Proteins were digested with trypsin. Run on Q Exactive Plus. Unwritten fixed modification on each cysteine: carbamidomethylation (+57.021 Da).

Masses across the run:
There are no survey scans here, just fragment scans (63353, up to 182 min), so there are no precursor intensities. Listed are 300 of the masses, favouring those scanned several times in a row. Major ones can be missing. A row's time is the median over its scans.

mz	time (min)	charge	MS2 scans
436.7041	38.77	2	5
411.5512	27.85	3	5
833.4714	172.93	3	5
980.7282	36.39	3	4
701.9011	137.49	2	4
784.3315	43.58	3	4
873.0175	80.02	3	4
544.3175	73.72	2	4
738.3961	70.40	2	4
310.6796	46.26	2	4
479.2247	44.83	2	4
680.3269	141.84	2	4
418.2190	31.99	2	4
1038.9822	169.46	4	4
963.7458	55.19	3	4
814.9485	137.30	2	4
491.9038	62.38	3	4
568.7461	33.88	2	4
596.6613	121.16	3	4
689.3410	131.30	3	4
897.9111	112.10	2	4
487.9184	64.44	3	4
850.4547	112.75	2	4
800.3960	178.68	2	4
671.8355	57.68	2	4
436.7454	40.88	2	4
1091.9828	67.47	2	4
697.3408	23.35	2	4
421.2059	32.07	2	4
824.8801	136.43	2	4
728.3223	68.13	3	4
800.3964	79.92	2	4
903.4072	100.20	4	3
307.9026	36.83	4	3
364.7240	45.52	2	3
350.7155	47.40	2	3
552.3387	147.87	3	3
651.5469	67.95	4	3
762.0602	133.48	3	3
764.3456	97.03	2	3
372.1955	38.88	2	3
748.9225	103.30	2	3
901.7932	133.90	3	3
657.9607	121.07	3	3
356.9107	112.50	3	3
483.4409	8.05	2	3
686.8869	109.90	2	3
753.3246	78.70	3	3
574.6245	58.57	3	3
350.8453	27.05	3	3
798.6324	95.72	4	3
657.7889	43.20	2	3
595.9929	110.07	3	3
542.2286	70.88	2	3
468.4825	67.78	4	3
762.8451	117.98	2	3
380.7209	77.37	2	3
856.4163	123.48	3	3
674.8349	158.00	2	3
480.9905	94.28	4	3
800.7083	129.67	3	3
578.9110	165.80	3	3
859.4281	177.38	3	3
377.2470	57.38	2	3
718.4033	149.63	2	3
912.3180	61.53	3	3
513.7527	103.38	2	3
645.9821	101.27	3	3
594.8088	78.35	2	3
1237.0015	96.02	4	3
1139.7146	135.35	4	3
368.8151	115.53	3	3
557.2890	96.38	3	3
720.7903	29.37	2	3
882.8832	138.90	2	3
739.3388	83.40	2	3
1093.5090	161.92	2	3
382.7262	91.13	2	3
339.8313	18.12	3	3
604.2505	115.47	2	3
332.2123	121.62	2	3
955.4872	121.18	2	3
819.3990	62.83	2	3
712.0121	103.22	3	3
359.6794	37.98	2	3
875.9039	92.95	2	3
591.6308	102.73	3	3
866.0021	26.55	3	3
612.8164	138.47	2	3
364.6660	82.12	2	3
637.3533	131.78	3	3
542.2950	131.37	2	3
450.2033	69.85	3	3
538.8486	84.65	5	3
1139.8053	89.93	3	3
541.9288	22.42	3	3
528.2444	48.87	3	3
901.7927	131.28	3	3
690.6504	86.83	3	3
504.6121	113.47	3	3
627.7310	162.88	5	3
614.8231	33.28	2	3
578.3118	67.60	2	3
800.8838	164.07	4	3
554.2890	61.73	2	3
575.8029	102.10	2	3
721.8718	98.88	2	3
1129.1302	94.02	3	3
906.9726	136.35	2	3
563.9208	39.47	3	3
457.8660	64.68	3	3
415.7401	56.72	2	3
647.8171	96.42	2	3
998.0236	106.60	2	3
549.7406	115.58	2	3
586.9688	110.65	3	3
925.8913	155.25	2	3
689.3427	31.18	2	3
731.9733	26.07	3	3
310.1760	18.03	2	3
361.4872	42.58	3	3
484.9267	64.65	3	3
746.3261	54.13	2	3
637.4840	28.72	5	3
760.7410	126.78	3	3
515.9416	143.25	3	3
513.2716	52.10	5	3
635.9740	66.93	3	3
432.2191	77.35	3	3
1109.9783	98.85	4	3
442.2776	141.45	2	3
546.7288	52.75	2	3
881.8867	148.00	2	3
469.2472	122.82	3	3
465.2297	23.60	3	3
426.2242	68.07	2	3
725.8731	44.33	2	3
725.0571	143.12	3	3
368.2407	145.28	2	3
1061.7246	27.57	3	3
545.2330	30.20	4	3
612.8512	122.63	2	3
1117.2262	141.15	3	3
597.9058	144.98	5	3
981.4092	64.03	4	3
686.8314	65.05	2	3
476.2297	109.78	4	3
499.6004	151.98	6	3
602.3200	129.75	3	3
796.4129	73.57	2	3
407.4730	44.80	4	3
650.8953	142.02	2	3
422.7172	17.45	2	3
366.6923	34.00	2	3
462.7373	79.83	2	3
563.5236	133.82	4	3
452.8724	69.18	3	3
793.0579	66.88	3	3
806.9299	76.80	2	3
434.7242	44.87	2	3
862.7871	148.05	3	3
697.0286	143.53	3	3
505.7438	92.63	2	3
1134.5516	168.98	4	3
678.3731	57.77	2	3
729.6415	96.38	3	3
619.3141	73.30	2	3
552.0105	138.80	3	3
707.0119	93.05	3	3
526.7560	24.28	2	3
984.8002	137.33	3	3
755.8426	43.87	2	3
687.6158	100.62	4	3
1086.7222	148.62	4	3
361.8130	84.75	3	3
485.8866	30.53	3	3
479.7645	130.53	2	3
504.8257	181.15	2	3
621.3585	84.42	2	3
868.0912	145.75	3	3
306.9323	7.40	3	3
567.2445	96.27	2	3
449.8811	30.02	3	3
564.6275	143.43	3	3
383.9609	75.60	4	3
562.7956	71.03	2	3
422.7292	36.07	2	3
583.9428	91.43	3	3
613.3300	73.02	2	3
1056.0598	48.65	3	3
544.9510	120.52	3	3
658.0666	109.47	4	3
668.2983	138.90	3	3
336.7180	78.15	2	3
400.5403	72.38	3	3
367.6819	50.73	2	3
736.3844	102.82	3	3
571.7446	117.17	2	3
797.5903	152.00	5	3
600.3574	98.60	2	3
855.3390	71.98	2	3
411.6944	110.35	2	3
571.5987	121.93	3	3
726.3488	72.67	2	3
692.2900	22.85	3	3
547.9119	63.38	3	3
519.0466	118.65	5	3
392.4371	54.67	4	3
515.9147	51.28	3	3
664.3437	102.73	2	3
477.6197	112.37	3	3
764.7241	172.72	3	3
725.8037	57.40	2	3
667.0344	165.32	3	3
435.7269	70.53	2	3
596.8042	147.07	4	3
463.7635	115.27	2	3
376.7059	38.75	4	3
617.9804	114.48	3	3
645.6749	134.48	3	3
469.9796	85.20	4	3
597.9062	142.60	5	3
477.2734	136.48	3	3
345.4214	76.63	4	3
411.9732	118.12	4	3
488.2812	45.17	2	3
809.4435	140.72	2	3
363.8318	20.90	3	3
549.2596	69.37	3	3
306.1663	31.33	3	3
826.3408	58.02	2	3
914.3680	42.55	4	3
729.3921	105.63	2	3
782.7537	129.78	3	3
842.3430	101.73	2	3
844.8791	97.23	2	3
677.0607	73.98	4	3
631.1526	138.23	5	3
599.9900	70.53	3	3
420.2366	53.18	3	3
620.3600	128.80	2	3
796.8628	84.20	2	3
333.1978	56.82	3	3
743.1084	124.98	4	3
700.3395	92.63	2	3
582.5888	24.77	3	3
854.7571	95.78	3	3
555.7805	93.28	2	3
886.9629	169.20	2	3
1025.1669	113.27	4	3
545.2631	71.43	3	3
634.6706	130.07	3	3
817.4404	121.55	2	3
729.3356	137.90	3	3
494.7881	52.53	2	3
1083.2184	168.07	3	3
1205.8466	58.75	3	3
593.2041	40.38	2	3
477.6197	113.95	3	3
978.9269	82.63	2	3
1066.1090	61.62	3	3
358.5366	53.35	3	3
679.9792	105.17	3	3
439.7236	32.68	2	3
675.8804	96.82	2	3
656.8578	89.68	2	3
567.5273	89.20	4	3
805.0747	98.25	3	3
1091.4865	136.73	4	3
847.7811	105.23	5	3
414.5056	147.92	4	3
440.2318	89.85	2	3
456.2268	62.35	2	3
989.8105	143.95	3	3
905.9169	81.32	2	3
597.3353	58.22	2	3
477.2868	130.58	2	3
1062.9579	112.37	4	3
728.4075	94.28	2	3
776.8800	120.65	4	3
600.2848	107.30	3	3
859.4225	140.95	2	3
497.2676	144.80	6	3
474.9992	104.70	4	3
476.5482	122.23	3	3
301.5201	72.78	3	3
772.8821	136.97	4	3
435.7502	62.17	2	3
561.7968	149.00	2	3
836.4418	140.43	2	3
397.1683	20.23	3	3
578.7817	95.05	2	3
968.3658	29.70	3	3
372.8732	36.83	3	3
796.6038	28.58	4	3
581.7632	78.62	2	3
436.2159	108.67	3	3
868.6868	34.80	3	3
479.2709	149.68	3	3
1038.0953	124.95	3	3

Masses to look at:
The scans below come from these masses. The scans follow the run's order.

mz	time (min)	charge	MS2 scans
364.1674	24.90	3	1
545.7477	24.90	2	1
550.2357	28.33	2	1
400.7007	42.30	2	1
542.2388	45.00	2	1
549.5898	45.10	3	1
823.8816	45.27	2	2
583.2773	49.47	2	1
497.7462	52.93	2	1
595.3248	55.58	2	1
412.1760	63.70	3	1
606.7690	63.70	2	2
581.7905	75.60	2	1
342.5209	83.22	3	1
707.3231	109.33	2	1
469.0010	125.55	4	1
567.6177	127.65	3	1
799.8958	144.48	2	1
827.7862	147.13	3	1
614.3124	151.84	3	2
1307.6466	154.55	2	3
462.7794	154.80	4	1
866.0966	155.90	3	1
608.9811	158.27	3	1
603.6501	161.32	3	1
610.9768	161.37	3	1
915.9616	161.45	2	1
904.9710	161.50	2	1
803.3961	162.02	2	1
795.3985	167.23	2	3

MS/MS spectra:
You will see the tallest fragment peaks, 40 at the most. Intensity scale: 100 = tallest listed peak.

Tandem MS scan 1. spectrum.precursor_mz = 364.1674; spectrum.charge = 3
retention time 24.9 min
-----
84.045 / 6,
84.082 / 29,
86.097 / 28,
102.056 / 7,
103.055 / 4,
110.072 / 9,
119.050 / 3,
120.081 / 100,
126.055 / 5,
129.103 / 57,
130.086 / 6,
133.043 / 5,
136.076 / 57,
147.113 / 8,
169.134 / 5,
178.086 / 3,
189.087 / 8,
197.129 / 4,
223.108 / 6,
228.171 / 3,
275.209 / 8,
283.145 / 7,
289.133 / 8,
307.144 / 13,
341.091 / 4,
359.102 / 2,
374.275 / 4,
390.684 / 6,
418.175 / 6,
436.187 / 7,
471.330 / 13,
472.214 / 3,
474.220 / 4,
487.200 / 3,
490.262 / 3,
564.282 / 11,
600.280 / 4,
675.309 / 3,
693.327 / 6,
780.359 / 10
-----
Best match: FYSEKECK (confidence 99%)
Peak labels:
84.045 immonium E-H2O
84.082 immonium K-NH3
102.056 immonium E
120.081 immonium F
129.103 y1-H2O
130.086 y1-NH3
133.043 immonium C(cam)
136.076 immonium Y
147.113 y1
283.145 a2
289.133 y2-H2O
307.144 y2
390.684 y6 2+
418.175 y3-H2O
436.187 y3
472.214 y7 2+
474.220 int. SEKE
564.282 y4
675.309 y5-H2O
693.327 y5
780.359 y6

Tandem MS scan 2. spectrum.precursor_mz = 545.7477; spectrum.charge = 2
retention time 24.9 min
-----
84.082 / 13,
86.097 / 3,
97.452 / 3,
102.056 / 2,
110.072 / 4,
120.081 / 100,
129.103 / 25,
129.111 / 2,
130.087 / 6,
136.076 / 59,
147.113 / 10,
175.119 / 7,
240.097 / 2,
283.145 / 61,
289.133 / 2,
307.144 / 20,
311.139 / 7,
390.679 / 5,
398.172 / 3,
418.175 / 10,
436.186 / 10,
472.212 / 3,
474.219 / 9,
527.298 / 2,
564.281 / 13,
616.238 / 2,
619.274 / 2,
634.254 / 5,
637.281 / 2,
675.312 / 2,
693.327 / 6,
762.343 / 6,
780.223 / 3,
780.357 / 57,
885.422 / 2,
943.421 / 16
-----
Same neutral mass as scan 1, at another charge and at about the same time. Recurring here: that scan's y1, y2, y3, y4, y5, y6, y6 2+ and y7 2+.
Best match: FYSEKECK (confidence 99%)
Peak labels:
84.082 immonium K-NH3
102.056 immonium E
120.081 immonium F
129.103 y1-H2O
130.087 y1-NH3
136.076 immonium Y
147.113 y1
283.145 a2
289.133 y2-H2O
307.144 y2
311.139 b2
390.679 y6 2+
398.172 b3
418.175 y3-H2O
436.186 y3
472.212 y7 2+
474.219 int. SEKE
564.281 y4
675.312 y5-H2O
693.327 y5
762.343 y6-H2O
780.357 y6
943.421 y7

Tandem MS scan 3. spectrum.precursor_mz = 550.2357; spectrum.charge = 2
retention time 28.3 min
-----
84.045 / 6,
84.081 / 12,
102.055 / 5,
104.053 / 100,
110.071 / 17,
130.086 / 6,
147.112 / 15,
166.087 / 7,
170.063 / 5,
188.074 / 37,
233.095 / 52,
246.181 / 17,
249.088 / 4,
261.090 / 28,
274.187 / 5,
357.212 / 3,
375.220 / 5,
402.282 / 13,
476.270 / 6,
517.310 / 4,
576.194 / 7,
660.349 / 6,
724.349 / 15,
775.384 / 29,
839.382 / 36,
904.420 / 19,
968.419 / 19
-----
Best match: MEDTM[Oxidation]TEVK (confidence 99%)
Peak labels:
84.045 immonium E-H2O
84.081 immonium K-NH3
102.055 immonium E
104.053 immonium M
130.086 y1-NH3
147.112 y1
233.095 a2
246.181 y2
249.088 int. TM[Oxidation]
261.090 b2
357.212 y3-H2O
375.220 y3
476.270 y4
724.349 y6
775.384 y7-CH4SO
839.382 y7
904.420 y8-CH4SO
968.419 y8

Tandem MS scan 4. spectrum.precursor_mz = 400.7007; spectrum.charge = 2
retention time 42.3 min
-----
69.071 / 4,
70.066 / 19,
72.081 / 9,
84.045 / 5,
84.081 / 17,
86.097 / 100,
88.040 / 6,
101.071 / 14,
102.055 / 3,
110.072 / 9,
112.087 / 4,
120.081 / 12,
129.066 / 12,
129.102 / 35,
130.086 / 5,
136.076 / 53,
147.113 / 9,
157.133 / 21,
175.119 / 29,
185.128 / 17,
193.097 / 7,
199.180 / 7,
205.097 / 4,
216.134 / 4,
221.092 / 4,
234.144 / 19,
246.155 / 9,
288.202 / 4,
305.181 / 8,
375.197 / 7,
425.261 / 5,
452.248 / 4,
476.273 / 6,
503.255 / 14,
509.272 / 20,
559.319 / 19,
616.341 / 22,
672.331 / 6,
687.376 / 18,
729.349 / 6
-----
Best match: AGYGFASK (confidence 99%)
Peak labels:
84.081 immonium K-NH3
101.071 a2
120.081 immonium F
129.066 b2
129.102 y1-H2O
130.086 y1-NH3
136.076 immonium Y
147.113 y1
216.134 y2-H2O
234.144 y2
305.181 y3
452.248 y4
509.272 y5
672.331 y6
729.349 y7

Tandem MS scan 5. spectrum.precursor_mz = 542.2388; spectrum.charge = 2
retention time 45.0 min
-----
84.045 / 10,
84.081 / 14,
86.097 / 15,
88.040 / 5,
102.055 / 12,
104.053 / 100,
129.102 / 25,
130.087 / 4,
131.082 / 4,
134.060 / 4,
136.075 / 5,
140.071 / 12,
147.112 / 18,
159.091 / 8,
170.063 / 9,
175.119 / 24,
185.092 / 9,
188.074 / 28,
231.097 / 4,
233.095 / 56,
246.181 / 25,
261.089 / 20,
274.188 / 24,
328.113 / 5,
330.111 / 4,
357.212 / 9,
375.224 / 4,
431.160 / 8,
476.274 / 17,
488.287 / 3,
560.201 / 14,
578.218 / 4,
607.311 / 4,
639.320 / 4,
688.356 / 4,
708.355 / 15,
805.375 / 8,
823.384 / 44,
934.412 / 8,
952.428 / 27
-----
Against scan 3, the neutral mass is about 15.99 Da lighter. Recurring here: that scan's b2, y1, y2, y3 and y4. Shifted by that mass: that scan's y6 to 708.355, y7 to 823.384, y8 to 952.428.
Best match: MEDTMTEVK (confidence 99%)
Peak labels:
84.045 immonium E-H2O
84.081 immonium K-NH3
88.040 immonium D
102.055 immonium E
104.053 immonium M
129.102 y1-H2O
130.087 y1-NH3
147.112 y1
231.097 int. TE
233.095 a2
246.181 y2
261.089 b2
357.212 y3-H2O
375.224 y3
476.274 y4
607.311 y5
708.355 y6
805.375 y7-H2O
823.384 y7
934.412 y8-H2O
952.428 y8

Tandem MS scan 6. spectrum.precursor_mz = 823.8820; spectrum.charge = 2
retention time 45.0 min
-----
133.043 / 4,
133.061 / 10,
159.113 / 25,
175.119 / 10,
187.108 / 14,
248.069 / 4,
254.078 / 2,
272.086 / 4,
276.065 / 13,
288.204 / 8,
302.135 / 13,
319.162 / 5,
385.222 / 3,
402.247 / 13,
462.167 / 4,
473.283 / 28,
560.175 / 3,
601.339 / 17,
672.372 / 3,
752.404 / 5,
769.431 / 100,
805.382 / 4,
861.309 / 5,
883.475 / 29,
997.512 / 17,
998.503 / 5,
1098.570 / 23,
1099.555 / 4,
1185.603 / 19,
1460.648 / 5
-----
Best match: SVDCSTNNPAQANLR (confidence 99%)
Peak labels:
133.043 immonium C(cam)
159.113 a2
175.119 y1
187.108 b2
248.069 int. CS
276.065 int. DC
288.204 y2
302.135 b3
385.222 y7 2+
402.247 y3
462.167 b4
473.283 y4
601.339 y5
672.372 y6
752.404 y7-NH3
769.431 y7
861.309 b8-NH3
883.475 y8
997.512 y9
1098.570 y10
1185.603 y11
1460.648 y13

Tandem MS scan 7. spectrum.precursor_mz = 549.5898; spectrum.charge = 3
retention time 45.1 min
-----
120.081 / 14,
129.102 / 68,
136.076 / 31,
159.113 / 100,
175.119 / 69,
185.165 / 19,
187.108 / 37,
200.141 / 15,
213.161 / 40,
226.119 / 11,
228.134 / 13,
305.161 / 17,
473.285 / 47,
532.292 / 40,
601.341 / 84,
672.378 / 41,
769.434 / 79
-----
Same neutral mass as scan 6, in a different charge state and at about the same time. The peaks in common include scan 6's b2, y1, y4, y5, y6 and y7.
Best match: SVDCSTNNPAQANLR (confidence 90%)
Peak labels:
159.113 a2
175.119 y1
187.108 b2
200.141 int. NL-CO
228.134 int. NL
473.285 y4
601.341 y5
672.378 y6
769.434 y7

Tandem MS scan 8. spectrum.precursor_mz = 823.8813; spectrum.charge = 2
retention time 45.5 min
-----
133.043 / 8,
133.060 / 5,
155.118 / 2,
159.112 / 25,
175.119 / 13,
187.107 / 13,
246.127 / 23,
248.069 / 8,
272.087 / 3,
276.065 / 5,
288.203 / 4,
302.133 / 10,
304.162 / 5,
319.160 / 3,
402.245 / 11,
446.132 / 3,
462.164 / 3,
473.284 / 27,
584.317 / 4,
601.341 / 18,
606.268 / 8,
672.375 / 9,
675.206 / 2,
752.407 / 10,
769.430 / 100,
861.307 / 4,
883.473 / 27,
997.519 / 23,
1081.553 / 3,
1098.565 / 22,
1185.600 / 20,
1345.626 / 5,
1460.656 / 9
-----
Same neutral mass as scan 7, in a different charge state and at about the same time. The peaks in common include that scan's b2, y1, y4, y5, y6 and y7.
Best match: SVDCSTNNPAQANLR (confidence 99%)
Peak labels:
133.043 immonium C(cam)
159.112 a2
175.119 y1
187.107 b2
248.069 int. CS
276.065 int. DC
288.203 y2
302.133 b3
402.245 y3
462.164 b4
473.284 y4
584.317 y5-NH3
601.341 y5
672.375 y6
752.407 y7-NH3
769.430 y7
861.307 b8-NH3
883.473 y8
997.519 y9
1098.565 y10
1185.600 y11
1345.626 y12
1460.656 y13

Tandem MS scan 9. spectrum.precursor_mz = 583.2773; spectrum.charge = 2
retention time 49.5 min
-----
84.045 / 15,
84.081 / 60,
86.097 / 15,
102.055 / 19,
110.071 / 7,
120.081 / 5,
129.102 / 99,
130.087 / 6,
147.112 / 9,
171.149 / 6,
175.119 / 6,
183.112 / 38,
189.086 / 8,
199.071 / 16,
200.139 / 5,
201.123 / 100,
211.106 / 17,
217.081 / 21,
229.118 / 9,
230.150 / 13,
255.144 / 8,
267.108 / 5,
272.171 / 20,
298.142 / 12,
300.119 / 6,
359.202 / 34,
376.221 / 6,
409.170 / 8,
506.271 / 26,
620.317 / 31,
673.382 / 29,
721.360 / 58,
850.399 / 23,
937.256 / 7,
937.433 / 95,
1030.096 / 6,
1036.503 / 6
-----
Best match: EVSETNFSPR (confidence 99%)
Peak labels:
84.045 immonium E-H2O
102.055 a1
120.081 immonium F
175.119 y1
189.086 int. SE-CO
199.071 int. SE-H2O
201.123 a2
211.106 b2-H2O
217.081 int. SE
229.118 b2
255.144 y2-NH3
272.171 y2
298.142 b3-H2O
359.202 y3
506.271 y4
620.317 y5
721.360 y6
850.399 y7
937.433 y8
1036.503 y9

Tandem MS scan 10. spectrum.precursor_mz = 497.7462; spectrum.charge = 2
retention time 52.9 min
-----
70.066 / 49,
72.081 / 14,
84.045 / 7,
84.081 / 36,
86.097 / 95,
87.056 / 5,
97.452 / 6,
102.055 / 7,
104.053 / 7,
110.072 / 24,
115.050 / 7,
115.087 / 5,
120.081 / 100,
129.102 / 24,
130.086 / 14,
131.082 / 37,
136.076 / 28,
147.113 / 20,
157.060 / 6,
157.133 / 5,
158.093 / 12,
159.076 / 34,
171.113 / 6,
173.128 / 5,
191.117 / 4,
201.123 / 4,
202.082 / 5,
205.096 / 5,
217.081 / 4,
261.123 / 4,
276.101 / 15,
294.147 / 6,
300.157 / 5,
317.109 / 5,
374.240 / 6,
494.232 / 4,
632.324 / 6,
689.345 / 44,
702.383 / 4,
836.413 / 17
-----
Best match: SAFGEENLK (confidence 99%)
Peak labels:
84.045 immonium E-H2O
84.081 immonium K-NH3
86.097 immonium L/I
87.056 immonium N
102.055 immonium E
120.081 immonium F
129.102 y1-H2O
130.086 y1-NH3
131.082 a2
147.113 y1
159.076 b2
205.096 int. FG
374.240 y3
632.324 y5
689.345 y6
836.413 y7

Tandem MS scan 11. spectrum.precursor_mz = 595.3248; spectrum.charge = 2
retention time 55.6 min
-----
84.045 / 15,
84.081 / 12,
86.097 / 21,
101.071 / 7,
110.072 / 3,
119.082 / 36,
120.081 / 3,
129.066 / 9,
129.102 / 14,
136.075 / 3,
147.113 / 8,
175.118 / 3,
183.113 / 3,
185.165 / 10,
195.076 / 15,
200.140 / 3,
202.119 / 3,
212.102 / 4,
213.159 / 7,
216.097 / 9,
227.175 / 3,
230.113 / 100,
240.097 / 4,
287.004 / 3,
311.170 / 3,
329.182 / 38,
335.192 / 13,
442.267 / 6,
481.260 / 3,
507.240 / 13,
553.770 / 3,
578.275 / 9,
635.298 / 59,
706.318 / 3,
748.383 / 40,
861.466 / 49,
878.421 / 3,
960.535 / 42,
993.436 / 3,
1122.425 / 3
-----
Best match: TQVLLGAGDSTK (confidence 99%)
Peak labels:
84.045 immonium Q-NH3
84.081 immonium K-NH3
86.097 immonium L/I
101.071 immonium Q
129.066 int. GA
129.102 y1-H2O
147.113 y1
185.165 int. VL-CO
202.119 a2
212.102 b2-H2O
213.159 int. VL
227.175 int. LL
230.113 b2
311.170 b3-H2O
329.182 b3
335.192 y3
442.267 b4
507.240 y5
578.275 y6
635.298 y7
748.383 y8
861.466 y9
960.535 y10

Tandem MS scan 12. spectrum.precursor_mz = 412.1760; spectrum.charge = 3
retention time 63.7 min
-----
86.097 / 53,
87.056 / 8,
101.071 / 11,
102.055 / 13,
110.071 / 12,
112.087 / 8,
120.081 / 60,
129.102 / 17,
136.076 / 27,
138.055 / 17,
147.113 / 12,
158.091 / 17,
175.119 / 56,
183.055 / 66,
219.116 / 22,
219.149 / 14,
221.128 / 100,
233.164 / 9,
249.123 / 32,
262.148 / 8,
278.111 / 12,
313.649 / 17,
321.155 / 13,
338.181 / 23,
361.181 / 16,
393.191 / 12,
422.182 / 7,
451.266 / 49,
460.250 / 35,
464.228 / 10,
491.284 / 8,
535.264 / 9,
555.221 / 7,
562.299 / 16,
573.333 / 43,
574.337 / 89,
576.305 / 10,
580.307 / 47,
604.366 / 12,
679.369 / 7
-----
Best match: NSEEFAAAMSR with a sodium ion in place of a proton (+21.982 Da) (unlocalised) (confidence 75%)
Peak labels:
87.056 a1
102.055 immonium E
112.087 immonium R-NH3
120.081 immonium F
158.091 y1-NH3
175.119 y1
262.148 y2
393.191 y3
464.228 y4
535.264 y5

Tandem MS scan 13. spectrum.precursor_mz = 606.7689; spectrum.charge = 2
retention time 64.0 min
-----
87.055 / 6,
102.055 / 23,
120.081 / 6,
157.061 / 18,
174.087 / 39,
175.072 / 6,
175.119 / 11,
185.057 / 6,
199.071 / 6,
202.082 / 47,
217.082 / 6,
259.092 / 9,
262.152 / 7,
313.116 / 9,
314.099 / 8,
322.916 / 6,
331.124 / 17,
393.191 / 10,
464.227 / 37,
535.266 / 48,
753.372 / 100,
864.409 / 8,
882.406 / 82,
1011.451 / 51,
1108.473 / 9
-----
Best match: NSEEFAAAMSR (confidence 99%)
Peak labels:
87.055 a1
102.055 immonium E
120.081 immonium F
174.087 a2
175.119 y1
185.057 b2-NH3
199.071 int. SE-H2O
202.082 b2
217.082 int. SE
259.092 int. EE
262.152 y2
313.116 b3-H2O
314.099 b3-NH3
331.124 b3
393.191 y3
464.227 y4
535.266 y5
753.372 y7
864.409 y8-H2O
882.406 y8
1011.451 y9

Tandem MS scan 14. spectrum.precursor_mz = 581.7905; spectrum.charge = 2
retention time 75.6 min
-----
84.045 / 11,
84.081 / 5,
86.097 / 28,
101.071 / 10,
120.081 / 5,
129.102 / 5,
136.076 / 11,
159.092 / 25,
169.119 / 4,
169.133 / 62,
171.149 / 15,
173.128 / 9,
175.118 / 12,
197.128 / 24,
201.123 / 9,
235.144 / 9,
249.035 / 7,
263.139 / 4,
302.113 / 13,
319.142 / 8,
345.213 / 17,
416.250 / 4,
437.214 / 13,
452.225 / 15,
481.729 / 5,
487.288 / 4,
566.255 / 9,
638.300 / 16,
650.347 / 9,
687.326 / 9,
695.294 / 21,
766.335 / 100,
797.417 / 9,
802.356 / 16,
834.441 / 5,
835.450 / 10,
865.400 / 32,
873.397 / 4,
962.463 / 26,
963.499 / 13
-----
Best match: LSPVAEEFRD (confidence 99%)
Peak labels:
84.045 immonium E-H2O
86.097 immonium L/I
120.081 immonium F
169.133 int. PV-CO
173.128 a2
197.128 int. PV
201.123 b2
437.214 y3
481.729 y8 2+
566.255 y4
695.294 y5
766.335 y6
865.400 y7
962.463 y8

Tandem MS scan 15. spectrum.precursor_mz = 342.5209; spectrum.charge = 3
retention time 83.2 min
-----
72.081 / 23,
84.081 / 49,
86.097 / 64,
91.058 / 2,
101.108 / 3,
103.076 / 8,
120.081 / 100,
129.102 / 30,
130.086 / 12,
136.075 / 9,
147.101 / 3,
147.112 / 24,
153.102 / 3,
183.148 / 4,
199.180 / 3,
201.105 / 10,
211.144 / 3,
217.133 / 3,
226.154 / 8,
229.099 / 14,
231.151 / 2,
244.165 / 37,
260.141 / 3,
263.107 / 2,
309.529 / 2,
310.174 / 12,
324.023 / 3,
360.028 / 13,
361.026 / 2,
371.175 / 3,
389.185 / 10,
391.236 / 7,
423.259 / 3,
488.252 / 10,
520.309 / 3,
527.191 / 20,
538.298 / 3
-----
Best match: KMEVFFPK (confidence 99%)
Peak labels:
72.081 immonium V
84.081 immonium K-NH3
101.108 a1
120.081 immonium F
129.102 y1-H2O
130.086 y1-NH3
147.112 y1
226.154 y2-H2O
244.165 y2
260.141 b2
371.175 b3-H2O
389.185 b3
391.236 y3
488.252 b4
538.298 y4

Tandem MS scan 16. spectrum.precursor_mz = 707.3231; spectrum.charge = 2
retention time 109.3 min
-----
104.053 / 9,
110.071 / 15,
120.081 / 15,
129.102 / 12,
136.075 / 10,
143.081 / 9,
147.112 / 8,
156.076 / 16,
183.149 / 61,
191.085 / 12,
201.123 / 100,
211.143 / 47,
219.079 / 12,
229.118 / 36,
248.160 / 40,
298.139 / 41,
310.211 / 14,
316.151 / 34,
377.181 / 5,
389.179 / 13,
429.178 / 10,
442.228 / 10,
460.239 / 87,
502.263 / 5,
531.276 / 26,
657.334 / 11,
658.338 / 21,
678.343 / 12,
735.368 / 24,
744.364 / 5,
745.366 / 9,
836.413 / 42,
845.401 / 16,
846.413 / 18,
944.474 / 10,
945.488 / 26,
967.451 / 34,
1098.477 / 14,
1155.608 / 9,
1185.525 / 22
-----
Best match: DISMMTGFAPDTK (confidence 99%)
Peak labels:
104.053 immonium M
120.081 immonium F
129.102 y1-H2O
147.112 y1
191.085 int. SM-CO
201.123 a2
219.079 int. SM
229.118 b2
248.160 y2
298.139 b3-H2O
316.151 b3
377.181 int. TGFA
429.178 b4-H2O
442.228 y4-H2O
460.239 y4
531.276 y5
678.343 y6
735.368 y7
836.413 y8
967.451 y9
1185.525 y11

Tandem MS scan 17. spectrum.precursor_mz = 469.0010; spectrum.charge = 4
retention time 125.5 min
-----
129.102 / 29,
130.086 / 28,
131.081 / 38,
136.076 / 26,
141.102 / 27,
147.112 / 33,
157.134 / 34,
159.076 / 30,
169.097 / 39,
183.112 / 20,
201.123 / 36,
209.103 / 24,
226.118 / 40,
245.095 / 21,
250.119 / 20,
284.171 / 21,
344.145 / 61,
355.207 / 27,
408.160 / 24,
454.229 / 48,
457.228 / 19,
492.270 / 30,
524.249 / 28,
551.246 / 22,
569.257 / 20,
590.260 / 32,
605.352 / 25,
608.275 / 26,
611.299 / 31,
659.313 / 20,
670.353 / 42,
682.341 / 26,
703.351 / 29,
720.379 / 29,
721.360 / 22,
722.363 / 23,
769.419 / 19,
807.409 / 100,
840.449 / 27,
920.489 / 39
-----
Best match: LDDLPGALSALSDLHAHK (confidence 99%)
Peak labels:
129.102 y1-H2O
130.086 y1-NH3
131.081 int. SA-CO
147.112 y1
159.076 int. SA
201.123 a2
209.103 int. HA
226.118 int. PGA
284.171 y2
344.145 b3
355.207 y3
457.228 b4
492.270 y4
605.352 y5
611.299 b6
682.341 b7
703.351 y6-NH3
720.379 y6
807.409 y7
920.489 y8

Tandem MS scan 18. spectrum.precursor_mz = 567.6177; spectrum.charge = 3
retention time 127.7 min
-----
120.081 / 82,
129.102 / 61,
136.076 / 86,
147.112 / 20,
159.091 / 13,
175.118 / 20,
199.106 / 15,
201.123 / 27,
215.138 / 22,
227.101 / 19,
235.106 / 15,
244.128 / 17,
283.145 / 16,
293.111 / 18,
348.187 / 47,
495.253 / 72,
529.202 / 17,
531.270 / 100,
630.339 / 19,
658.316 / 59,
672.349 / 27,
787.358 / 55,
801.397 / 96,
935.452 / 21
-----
Best match: KDIISDEIEYFSNK (confidence 99%)
Peak labels:
120.081 immonium F
129.102 y1-H2O
136.076 immonium Y
147.112 y1
201.123 int. IS
227.101 b2-NH3
235.106 int. FS
244.128 b2
293.111 int. EY
348.187 y3
495.253 y4
658.316 y5
672.349 b6
787.358 y6
801.397 b7

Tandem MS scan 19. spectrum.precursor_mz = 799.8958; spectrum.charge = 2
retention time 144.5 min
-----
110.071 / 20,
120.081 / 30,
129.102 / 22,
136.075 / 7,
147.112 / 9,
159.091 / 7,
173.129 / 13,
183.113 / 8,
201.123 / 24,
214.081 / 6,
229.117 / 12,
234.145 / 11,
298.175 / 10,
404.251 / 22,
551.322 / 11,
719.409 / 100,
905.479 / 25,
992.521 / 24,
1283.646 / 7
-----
Best match: LDSGSFSWPAFGISK (confidence 99%)
Peak labels:
120.081 immonium F
129.102 y1-H2O
147.112 y1
159.091 immonium W
201.123 a2
229.117 b2
234.145 y2
404.251 y4
551.322 y5
719.409 y7
905.479 y8
992.521 y9
1283.646 y12

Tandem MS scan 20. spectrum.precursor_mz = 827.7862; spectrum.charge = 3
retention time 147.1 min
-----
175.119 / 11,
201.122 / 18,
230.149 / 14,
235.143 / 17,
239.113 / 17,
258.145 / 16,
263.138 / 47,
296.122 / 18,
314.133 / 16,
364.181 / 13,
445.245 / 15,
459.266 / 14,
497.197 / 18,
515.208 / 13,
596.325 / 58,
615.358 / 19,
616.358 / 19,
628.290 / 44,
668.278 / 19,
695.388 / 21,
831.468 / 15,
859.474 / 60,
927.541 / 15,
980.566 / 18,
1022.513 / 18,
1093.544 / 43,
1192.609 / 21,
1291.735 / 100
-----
Best match: [Gln->pyro-Glu]-QTTSNIGYLTKPTLTALVHGLNR (confidence 90%)
Peak labels:
175.119 y1
230.149 int. TK
296.122 b3-H2O
314.133 b3
459.266 y4
497.197 b5-H2O
515.208 b5
596.325 y5
628.290 b6
668.278 b7-NH3
695.388 y6
927.541 y17 2+
980.566 y9
1291.735 y12

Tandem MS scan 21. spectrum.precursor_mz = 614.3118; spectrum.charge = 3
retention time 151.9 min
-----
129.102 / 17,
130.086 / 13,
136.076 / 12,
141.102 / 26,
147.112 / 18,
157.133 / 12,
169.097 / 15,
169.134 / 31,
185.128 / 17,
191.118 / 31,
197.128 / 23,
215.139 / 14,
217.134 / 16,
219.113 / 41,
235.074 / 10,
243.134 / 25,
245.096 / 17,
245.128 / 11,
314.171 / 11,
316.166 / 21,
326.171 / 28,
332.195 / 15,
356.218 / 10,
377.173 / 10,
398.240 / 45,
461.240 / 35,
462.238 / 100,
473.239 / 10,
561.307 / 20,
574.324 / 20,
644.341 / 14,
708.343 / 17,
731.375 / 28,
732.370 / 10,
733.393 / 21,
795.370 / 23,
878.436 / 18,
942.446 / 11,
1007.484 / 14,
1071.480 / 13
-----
Best match: FALEIPVEFSM[Oxidation]VPM[Oxidation]AK (confidence 99%)
Peak labels:
129.102 y1-H2O
130.086 y1-NH3
147.112 y1
157.133 int. AL-CO
169.134 int. PV-CO
185.128 int. AL
191.118 a2
197.128 int. PV
215.139 int. LE-CO
219.113 b2
235.074 int. SM[Oxidation]
243.134 int. LE
245.096 int. PM[Oxidation]
314.171 int. ALE
326.171 int. PVE
332.195 b3
356.218 int. LEI
398.240 y4-CH4SO
461.240 b4
462.238 y4
473.239 int. PVEF
561.307 y5
574.324 b5
644.341 y6-CH4SO
708.343 y6
731.375 y7-CH4SO
795.370 y7
942.446 y8
1007.484 y9-CH4SO
1071.480 y9

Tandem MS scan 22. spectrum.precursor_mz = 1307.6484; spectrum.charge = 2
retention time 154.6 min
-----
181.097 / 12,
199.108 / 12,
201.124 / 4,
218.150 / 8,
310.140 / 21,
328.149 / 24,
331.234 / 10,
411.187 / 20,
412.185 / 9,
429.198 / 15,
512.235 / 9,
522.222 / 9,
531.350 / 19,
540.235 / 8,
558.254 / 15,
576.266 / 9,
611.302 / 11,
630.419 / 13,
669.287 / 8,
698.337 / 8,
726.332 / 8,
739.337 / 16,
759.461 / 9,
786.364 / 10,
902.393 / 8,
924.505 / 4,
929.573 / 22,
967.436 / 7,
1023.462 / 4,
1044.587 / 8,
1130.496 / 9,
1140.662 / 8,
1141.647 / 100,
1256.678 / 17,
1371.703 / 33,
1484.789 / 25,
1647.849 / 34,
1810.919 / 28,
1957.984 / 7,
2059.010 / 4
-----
Best match: VEPTETFYYIDDPN[Deamidated]GLEVSIIAK (confidence 99%)
Peak labels:
181.097 int. PT-H2O
199.108 int. PT
201.124 a2
218.150 y2
310.140 int. EPT-H2O
328.149 int. EPT
331.234 y3
412.185 int. TFY
429.198 int. PTET
512.235 int. PN[Deamidated]GLE
531.350 y5
576.266 int. PTETF
611.302 int. PN[Deamidated]GLEV
630.419 y6
759.461 y7
786.364 b7-H2O
929.573 y9
967.436 b8
1044.587 y10
1130.496 b9
1141.647 y11
1256.678 y12
1371.703 y13
1484.789 y14
1647.849 y15
1810.919 y16
1957.984 y17
2059.010 y18

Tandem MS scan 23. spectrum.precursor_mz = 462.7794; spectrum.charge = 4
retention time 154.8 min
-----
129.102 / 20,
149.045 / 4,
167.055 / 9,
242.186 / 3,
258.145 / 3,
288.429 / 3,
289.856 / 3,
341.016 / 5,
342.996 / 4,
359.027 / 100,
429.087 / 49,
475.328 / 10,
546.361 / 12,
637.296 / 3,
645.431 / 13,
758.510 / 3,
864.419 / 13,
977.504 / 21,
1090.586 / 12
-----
Best match: ILNAHEALDLLVASIKK (confidence 90%)
Peak labels:
129.102 y1-H2O
258.145 int. VAS
475.328 y4
546.361 y5
645.431 y6
758.510 y7
977.504 b9
1090.586 b10

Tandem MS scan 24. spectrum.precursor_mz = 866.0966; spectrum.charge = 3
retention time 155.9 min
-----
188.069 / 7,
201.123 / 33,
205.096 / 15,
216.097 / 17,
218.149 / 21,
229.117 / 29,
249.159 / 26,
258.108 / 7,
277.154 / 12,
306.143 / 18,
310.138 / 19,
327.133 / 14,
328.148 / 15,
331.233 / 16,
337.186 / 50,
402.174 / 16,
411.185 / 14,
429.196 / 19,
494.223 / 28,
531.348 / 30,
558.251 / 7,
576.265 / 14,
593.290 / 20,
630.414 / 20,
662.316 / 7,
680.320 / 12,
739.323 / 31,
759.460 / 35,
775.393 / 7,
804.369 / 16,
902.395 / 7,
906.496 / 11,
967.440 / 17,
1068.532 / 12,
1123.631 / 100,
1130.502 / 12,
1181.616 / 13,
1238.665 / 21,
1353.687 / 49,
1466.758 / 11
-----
Compared with scan 22, the neutral mass is about 18.01 Da lighter. Recurring here: that scan's b8, b9, y2, y3, y5, y6 and y7. Shifted by that mass: that scan's y11 to 1123.631, y12 to 1238.665, y13 to 1353.687, y14 to 1466.758.
Best match: VEPTETFYYIDDPN[Ammonia-loss]GLEVSIIAK (confidence 70%)
Peak labels:
201.123 a2
218.149 y2
229.117 b2
249.159 int. YI-CO
277.154 int. YI
310.138 int. EPT-H2O
327.133 int. YY
328.148 int. EPT
331.233 y3
429.196 int. PTET
494.223 int. PN[Ammonia-loss]GLE
531.348 y5
576.265 int. PTETF
593.290 int. PN[Ammonia-loss]GLEV
630.414 y6
739.323 int. PTETFY
759.460 y7
804.369 b7
967.440 b8
1123.631 y11
1130.502 b9
1238.665 y12
1353.687 y13
1466.758 y14

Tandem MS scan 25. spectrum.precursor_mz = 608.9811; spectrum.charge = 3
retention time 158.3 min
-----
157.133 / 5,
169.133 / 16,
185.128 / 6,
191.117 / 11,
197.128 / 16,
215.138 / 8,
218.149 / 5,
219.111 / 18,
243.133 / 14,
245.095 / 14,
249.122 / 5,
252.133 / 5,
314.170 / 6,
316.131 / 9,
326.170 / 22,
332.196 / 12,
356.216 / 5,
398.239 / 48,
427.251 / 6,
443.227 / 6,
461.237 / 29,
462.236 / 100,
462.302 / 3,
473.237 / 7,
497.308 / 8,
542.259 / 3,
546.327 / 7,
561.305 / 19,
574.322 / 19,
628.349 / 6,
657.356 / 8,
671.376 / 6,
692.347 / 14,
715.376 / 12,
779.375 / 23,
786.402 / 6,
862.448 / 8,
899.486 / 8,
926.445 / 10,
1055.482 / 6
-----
Relative to scan 21, this peptide measures about 15.99 Da lighter. The peaks in common include scan 21's b2, b3, b4, b5, y4 and y5. Moved by the same mass: scan 21's y6 to 692.347, y7 to 779.375, y8 to 926.445, y9 to 1055.482.
Best match: FALEIPVEFSMVPM[Oxidation]AK (confidence 99%)
Peak labels:
157.133 int. AL-CO
169.133 int. PV-CO
185.128 int. AL
191.117 a2
197.128 int. PV
215.138 int. LE-CO
218.149 y2
219.111 b2
243.133 int. LE
245.095 int. PM[Oxidation]
314.170 int. ALE
316.131 int. PM[Oxidation]A
326.170 int. PVE
332.196 b3
356.216 int. LEI
398.239 y4-CH4SO
427.251 int. ALEI
443.227 b4-H2O
461.237 b4
462.236 y4
473.237 int. PVEF
497.308 y5-CH4SO
546.327 a5
561.305 y5
574.322 b5
628.349 y6-CH4SO
671.376 b6
692.347 y6
715.376 y7-CH4SO
779.375 y7
862.448 y8-CH4SO
899.486 b8
926.445 y8
1055.482 y9

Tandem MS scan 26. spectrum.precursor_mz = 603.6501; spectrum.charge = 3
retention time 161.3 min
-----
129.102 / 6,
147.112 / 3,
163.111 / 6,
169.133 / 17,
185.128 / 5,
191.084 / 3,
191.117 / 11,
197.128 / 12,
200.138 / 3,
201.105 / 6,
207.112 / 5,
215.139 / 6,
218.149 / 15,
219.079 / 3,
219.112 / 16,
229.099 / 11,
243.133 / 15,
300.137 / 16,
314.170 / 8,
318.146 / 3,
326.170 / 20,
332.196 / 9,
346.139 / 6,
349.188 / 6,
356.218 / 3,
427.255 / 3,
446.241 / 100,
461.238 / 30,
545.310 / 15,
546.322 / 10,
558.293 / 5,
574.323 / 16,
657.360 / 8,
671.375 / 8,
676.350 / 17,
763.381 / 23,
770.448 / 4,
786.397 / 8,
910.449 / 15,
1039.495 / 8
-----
Against scan 25, this peptide measures about 15.99 Da lighter. Shared peaks include that scan's b2, b3, b4, b5, b6 and y2. Moved by the same mass: scan 25's y4 to 446.241, y5 to 545.310, y6 to 676.350, y7 to 763.381, y8 to 910.449.
Best match: FALEIPVEFSMVPMAK (confidence 99%)
Peak labels:
129.102 y1-H2O
147.112 y1
169.133 int. PV-CO
185.128 int. AL
191.084 int. SM-CO
191.117 a2
197.128 int. PV
200.138 y2-H2O
201.105 int. PM-CO
215.139 int. LE-CO
218.149 y2
219.079 int. SM
219.112 b2
229.099 int. PM
243.133 int. LE
300.137 int. PMA
314.170 int. ALE
318.146 int. SMV
326.170 int. PVE
332.196 b3
349.188 y3
356.218 int. LEI
427.255 int. ALEI
446.241 y4
461.238 b4
545.310 y5
574.323 b5
671.375 b6
676.350 y6
763.381 y7
770.448 b7
910.449 y8
1039.495 y9

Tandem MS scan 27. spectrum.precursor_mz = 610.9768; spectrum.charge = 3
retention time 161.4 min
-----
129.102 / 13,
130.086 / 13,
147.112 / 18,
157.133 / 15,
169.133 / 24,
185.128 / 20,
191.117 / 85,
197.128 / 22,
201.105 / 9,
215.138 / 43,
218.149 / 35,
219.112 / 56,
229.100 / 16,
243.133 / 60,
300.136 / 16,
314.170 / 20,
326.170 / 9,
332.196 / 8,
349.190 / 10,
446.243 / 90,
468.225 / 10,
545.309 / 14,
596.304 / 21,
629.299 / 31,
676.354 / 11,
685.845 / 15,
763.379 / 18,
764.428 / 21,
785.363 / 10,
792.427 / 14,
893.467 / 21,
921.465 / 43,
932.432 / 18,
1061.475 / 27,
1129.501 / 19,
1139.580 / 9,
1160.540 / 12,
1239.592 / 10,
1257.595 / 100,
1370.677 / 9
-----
Against scan 26, this peptide measures about 21.98 Da heavier. Recurring here: scan 26's b3, y1, y2, y3, y4, y5, y6 and y7. Shifted by that mass: that scan's y9 to 1061.475.
Best match: FALEIPVEFSMVPMAK plus a sodium ion in place of a proton (+21.982 Da), site not determined (confidence 90%)
Peak labels:
129.102 y1-H2O
130.086 y1-NH3
147.112 y1
157.133 int. AL-CO
169.133 int. PV-CO
185.128 int. AL
191.117 a2
197.128 int. PV
201.105 b2-H2O
215.138 int. LE-CO
218.149 y2
219.112 b2
229.100 int. PM
243.133 int. LE
300.136 int. PMA
314.170 int. ALE
332.196 b3
349.190 y3
446.243 y4
545.309 y5
629.299 y11 2+
676.354 y6
685.845 y12 2+
763.379 y7
893.467 a8
921.465 b8
1061.475 y9
1160.540 y10
1239.592 y11-H2O
1257.595 y11
1370.677 y12

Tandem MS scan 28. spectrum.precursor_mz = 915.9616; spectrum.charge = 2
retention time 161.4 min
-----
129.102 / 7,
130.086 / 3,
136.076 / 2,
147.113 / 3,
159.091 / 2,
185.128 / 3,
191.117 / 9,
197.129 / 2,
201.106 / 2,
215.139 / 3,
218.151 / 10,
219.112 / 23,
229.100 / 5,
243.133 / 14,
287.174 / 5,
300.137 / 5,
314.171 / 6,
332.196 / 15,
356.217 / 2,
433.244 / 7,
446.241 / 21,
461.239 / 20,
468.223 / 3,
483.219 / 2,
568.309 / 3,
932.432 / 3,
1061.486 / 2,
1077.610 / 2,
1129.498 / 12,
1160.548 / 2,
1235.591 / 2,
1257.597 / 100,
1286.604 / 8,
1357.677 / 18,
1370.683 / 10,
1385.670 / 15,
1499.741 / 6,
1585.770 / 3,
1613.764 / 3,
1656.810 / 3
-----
The same neutral mass as scan 27, at another charge and at about the same time. The peaks in common include that scan's b3, y1, y2, y4, y9, y10, y11 and y12.
Best match: FALEIPVEFSMVPMAK, carrying a sodium ion in place of a proton (+21.982 Da) at an undetermined site (confidence 90%)
Peak labels:
129.102 y1-H2O
130.086 y1-NH3
147.113 y1
185.128 int. AL
191.117 a2
197.129 int. PV
201.106 b2-H2O
215.139 int. LE-CO
218.151 y2
219.112 b2
229.100 int. PM
243.133 int. LE
300.137 int. PMA
314.171 int. ALE
332.196 b3
356.217 int. LEI
433.244 a4
446.241 y4
461.239 b4
1061.486 y9
1160.548 y10
1257.597 y11
1286.604 b11
1357.677 a12
1370.683 y12
1385.670 b12
1499.741 y13
1585.770 a14
1613.764 b14

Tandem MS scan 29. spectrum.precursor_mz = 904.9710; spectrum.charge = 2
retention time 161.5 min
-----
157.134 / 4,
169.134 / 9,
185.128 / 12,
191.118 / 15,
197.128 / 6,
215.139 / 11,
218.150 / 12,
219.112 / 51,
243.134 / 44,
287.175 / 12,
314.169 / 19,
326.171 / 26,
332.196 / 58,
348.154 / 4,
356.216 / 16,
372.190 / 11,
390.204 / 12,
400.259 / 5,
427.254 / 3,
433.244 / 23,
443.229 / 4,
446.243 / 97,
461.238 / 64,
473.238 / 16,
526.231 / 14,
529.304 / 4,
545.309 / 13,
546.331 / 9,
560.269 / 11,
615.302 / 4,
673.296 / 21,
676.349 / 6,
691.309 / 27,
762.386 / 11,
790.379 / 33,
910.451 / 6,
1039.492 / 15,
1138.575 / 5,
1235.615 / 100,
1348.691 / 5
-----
The same neutral mass as scan 26, at another charge and at about the same time. The peaks in common include that scan's b3, b4, y2, y4, y5, y6, y8 and y9.
Best match: FALEIPVEFSMVPMAK (confidence 99%)
Peak labels:
157.134 int. AL-CO
169.134 int. PV-CO
185.128 int. AL
191.118 a2
197.128 int. PV
215.139 int. LE-CO
218.150 y2
219.112 b2
243.134 int. LE
314.169 int. ALE
326.171 int. PVE
332.196 b3
356.216 int. LEI
427.254 int. ALEI
433.244 a4
443.229 b4-H2O
446.243 y4
461.238 b4
473.238 int. PVEF
545.309 y5
560.269 int. PVEFS
676.349 y6
691.309 int. PVEFSM
910.451 y8
1039.492 y9
1235.615 y11
1348.691 y12

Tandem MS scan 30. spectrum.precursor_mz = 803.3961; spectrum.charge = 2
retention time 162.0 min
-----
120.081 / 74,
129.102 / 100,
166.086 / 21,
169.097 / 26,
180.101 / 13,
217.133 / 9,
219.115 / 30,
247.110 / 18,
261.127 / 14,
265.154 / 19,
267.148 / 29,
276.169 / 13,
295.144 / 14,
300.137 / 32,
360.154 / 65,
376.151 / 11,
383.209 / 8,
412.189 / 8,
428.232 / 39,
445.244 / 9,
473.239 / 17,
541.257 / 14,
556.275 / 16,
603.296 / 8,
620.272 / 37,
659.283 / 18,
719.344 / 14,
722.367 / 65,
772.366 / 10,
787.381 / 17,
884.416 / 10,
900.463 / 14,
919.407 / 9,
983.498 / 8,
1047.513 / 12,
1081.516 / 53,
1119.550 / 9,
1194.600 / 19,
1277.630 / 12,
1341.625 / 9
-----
Best match: FFKPAMPFDLM[Oxidation]VF (confidence 99%)
Peak labels:
120.081 immonium F
166.086 y1
265.154 y2
267.148 a2
295.144 b2
300.137 int. PAM
360.154 int. PFD
376.151 int. DLM[Oxidation]
412.189 y3
428.232 int. KPAM
473.239 int. PFDL
541.257 b9 2+
620.272 int. PFDLM[Oxidation]
659.283 int. PAMPFD
719.344 int. PFDLM[Oxidation]V
722.367 b6
884.416 y7
1081.516 b9
1119.550 y10-CH4SO
1194.600 b10
1277.630 b11-CH4SO
1341.625 b11

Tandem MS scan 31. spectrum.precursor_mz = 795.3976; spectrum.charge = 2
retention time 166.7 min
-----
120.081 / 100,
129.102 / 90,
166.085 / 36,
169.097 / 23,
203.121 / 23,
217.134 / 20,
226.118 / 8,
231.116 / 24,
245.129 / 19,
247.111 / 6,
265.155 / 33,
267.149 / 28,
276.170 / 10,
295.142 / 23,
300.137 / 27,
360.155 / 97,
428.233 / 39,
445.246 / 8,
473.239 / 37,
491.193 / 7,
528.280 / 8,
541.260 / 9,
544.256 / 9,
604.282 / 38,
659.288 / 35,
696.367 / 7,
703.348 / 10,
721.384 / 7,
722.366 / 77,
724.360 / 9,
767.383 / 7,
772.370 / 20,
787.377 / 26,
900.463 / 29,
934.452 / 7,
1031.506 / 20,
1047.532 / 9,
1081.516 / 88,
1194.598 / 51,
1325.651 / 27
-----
Against scan 30, the neutral mass is about 16.00 Da lighter. Shared peaks include scan 30's b2, b6, b9, b9 2+, b10, y1 and y2. Shifted by that mass: that scan's b11 to 1325.651.
Best match: FFKPAMPFDLMVF (confidence 99%)
Peak labels:
120.081 immonium F
166.085 y1
169.097 int. PA
203.121 int. MV-CO
217.134 int. PF-CO
231.116 int. MV
245.129 int. PF
265.155 y2
267.149 a2
276.170 int. FK
295.142 b2
300.137 int. PAM
360.155 int. PFD
428.233 int. KPAM
473.239 int. PFDL
491.193 int. MPFD
541.260 b9 2+
544.256 int. PAMPF
604.282 int. PFDLM
659.288 int. PAMPFD
703.348 int. PFDLMV
722.366 b6
1081.516 b9
1194.598 b10
1325.651 b11

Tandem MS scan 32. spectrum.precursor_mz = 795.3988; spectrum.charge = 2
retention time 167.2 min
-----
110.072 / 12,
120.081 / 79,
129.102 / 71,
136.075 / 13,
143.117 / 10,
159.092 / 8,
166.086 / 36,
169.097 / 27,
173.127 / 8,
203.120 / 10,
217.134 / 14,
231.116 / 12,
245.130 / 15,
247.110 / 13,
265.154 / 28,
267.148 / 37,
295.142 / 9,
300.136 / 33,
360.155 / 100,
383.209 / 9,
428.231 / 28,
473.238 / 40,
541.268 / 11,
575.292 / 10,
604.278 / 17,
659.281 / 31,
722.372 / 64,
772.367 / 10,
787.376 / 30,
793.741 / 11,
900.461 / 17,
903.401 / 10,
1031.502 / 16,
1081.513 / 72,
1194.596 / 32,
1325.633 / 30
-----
The same precursor as scan 31. Shared peaks include that scan's b2, b6, b9, b9 2+, b10, b11, y1 and y2.
Best match: FFKPAMPFDLMVF (confidence 99%)
Peak labels:
120.081 immonium F
166.086 y1
169.097 int. PA
203.120 int. MV-CO
217.134 int. PF-CO
231.116 int. MV
245.130 int. PF
265.154 y2
267.148 a2
295.142 b2
300.136 int. PAM
360.155 int. PFD
428.231 int. KPAM
473.238 int. PFDL
541.268 b9 2+
604.278 int. PFDLM
659.281 int. PAMPFD
722.372 b6
1081.513 b9
1194.596 b10
1325.633 b11

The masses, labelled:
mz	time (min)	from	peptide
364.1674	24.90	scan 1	FYSEKECK
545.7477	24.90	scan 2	FYSEKECK
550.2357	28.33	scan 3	MEDTM[Oxidation]TEVK
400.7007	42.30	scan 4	AGYGFASK
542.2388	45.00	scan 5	MEDTMTEVK
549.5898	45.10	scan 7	SVDCSTNNPAQANLR
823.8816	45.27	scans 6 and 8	SVDCSTNNPAQANLR
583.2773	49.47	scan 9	EVSETNFSPR
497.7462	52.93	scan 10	SAFGEENLK
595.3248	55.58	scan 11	TQVLLGAGDSTK
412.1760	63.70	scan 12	NSEEFAAAMSR with a sodium ion in place of a proton (+21.982 Da) (unlocalised) (uncertain)
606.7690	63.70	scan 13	NSEEFAAAMSR
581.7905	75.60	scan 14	LSPVAEEFRD
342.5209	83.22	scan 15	KMEVFFPK
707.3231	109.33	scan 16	DISMMTGFAPDTK
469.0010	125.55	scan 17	LDDLPGALSALSDLHAHK
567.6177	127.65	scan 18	KDIISDEIEYFSNK
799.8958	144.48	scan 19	LDSGSFSWPAFGISK
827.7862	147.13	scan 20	[Gln->pyro-Glu]-QTTSNIGYLTKPTLTALVHGLNR
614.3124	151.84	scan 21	FALEIPVEFSM[Oxidation]VPM[Oxidation]AK
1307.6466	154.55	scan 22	VEPTETFYYIDDPN[Deamidated]GLEVSIIAK
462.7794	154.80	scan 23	ILNAHEALDLLVASIKK
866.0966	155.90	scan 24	VEPTETFYYIDDPN[Ammonia-loss]GLEVSIIAK (uncertain)
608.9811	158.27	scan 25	FALEIPVEFSMVPM[Oxidation]AK
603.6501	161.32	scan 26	FALEIPVEFSMVPMAK
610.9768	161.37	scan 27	FALEIPVEFSMVPMAK plus a sodium ion in place of a proton (+21.982 Da), site not determined
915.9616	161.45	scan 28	FALEIPVEFSMVPMAK with a sodium ion in place of a proton (+21.982 Da) (unlocalised)
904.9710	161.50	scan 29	FALEIPVEFSMVPMAK
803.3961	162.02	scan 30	FFKPAMPFDLM[Oxidation]VF
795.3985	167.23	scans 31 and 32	FFKPAMPFDLMVF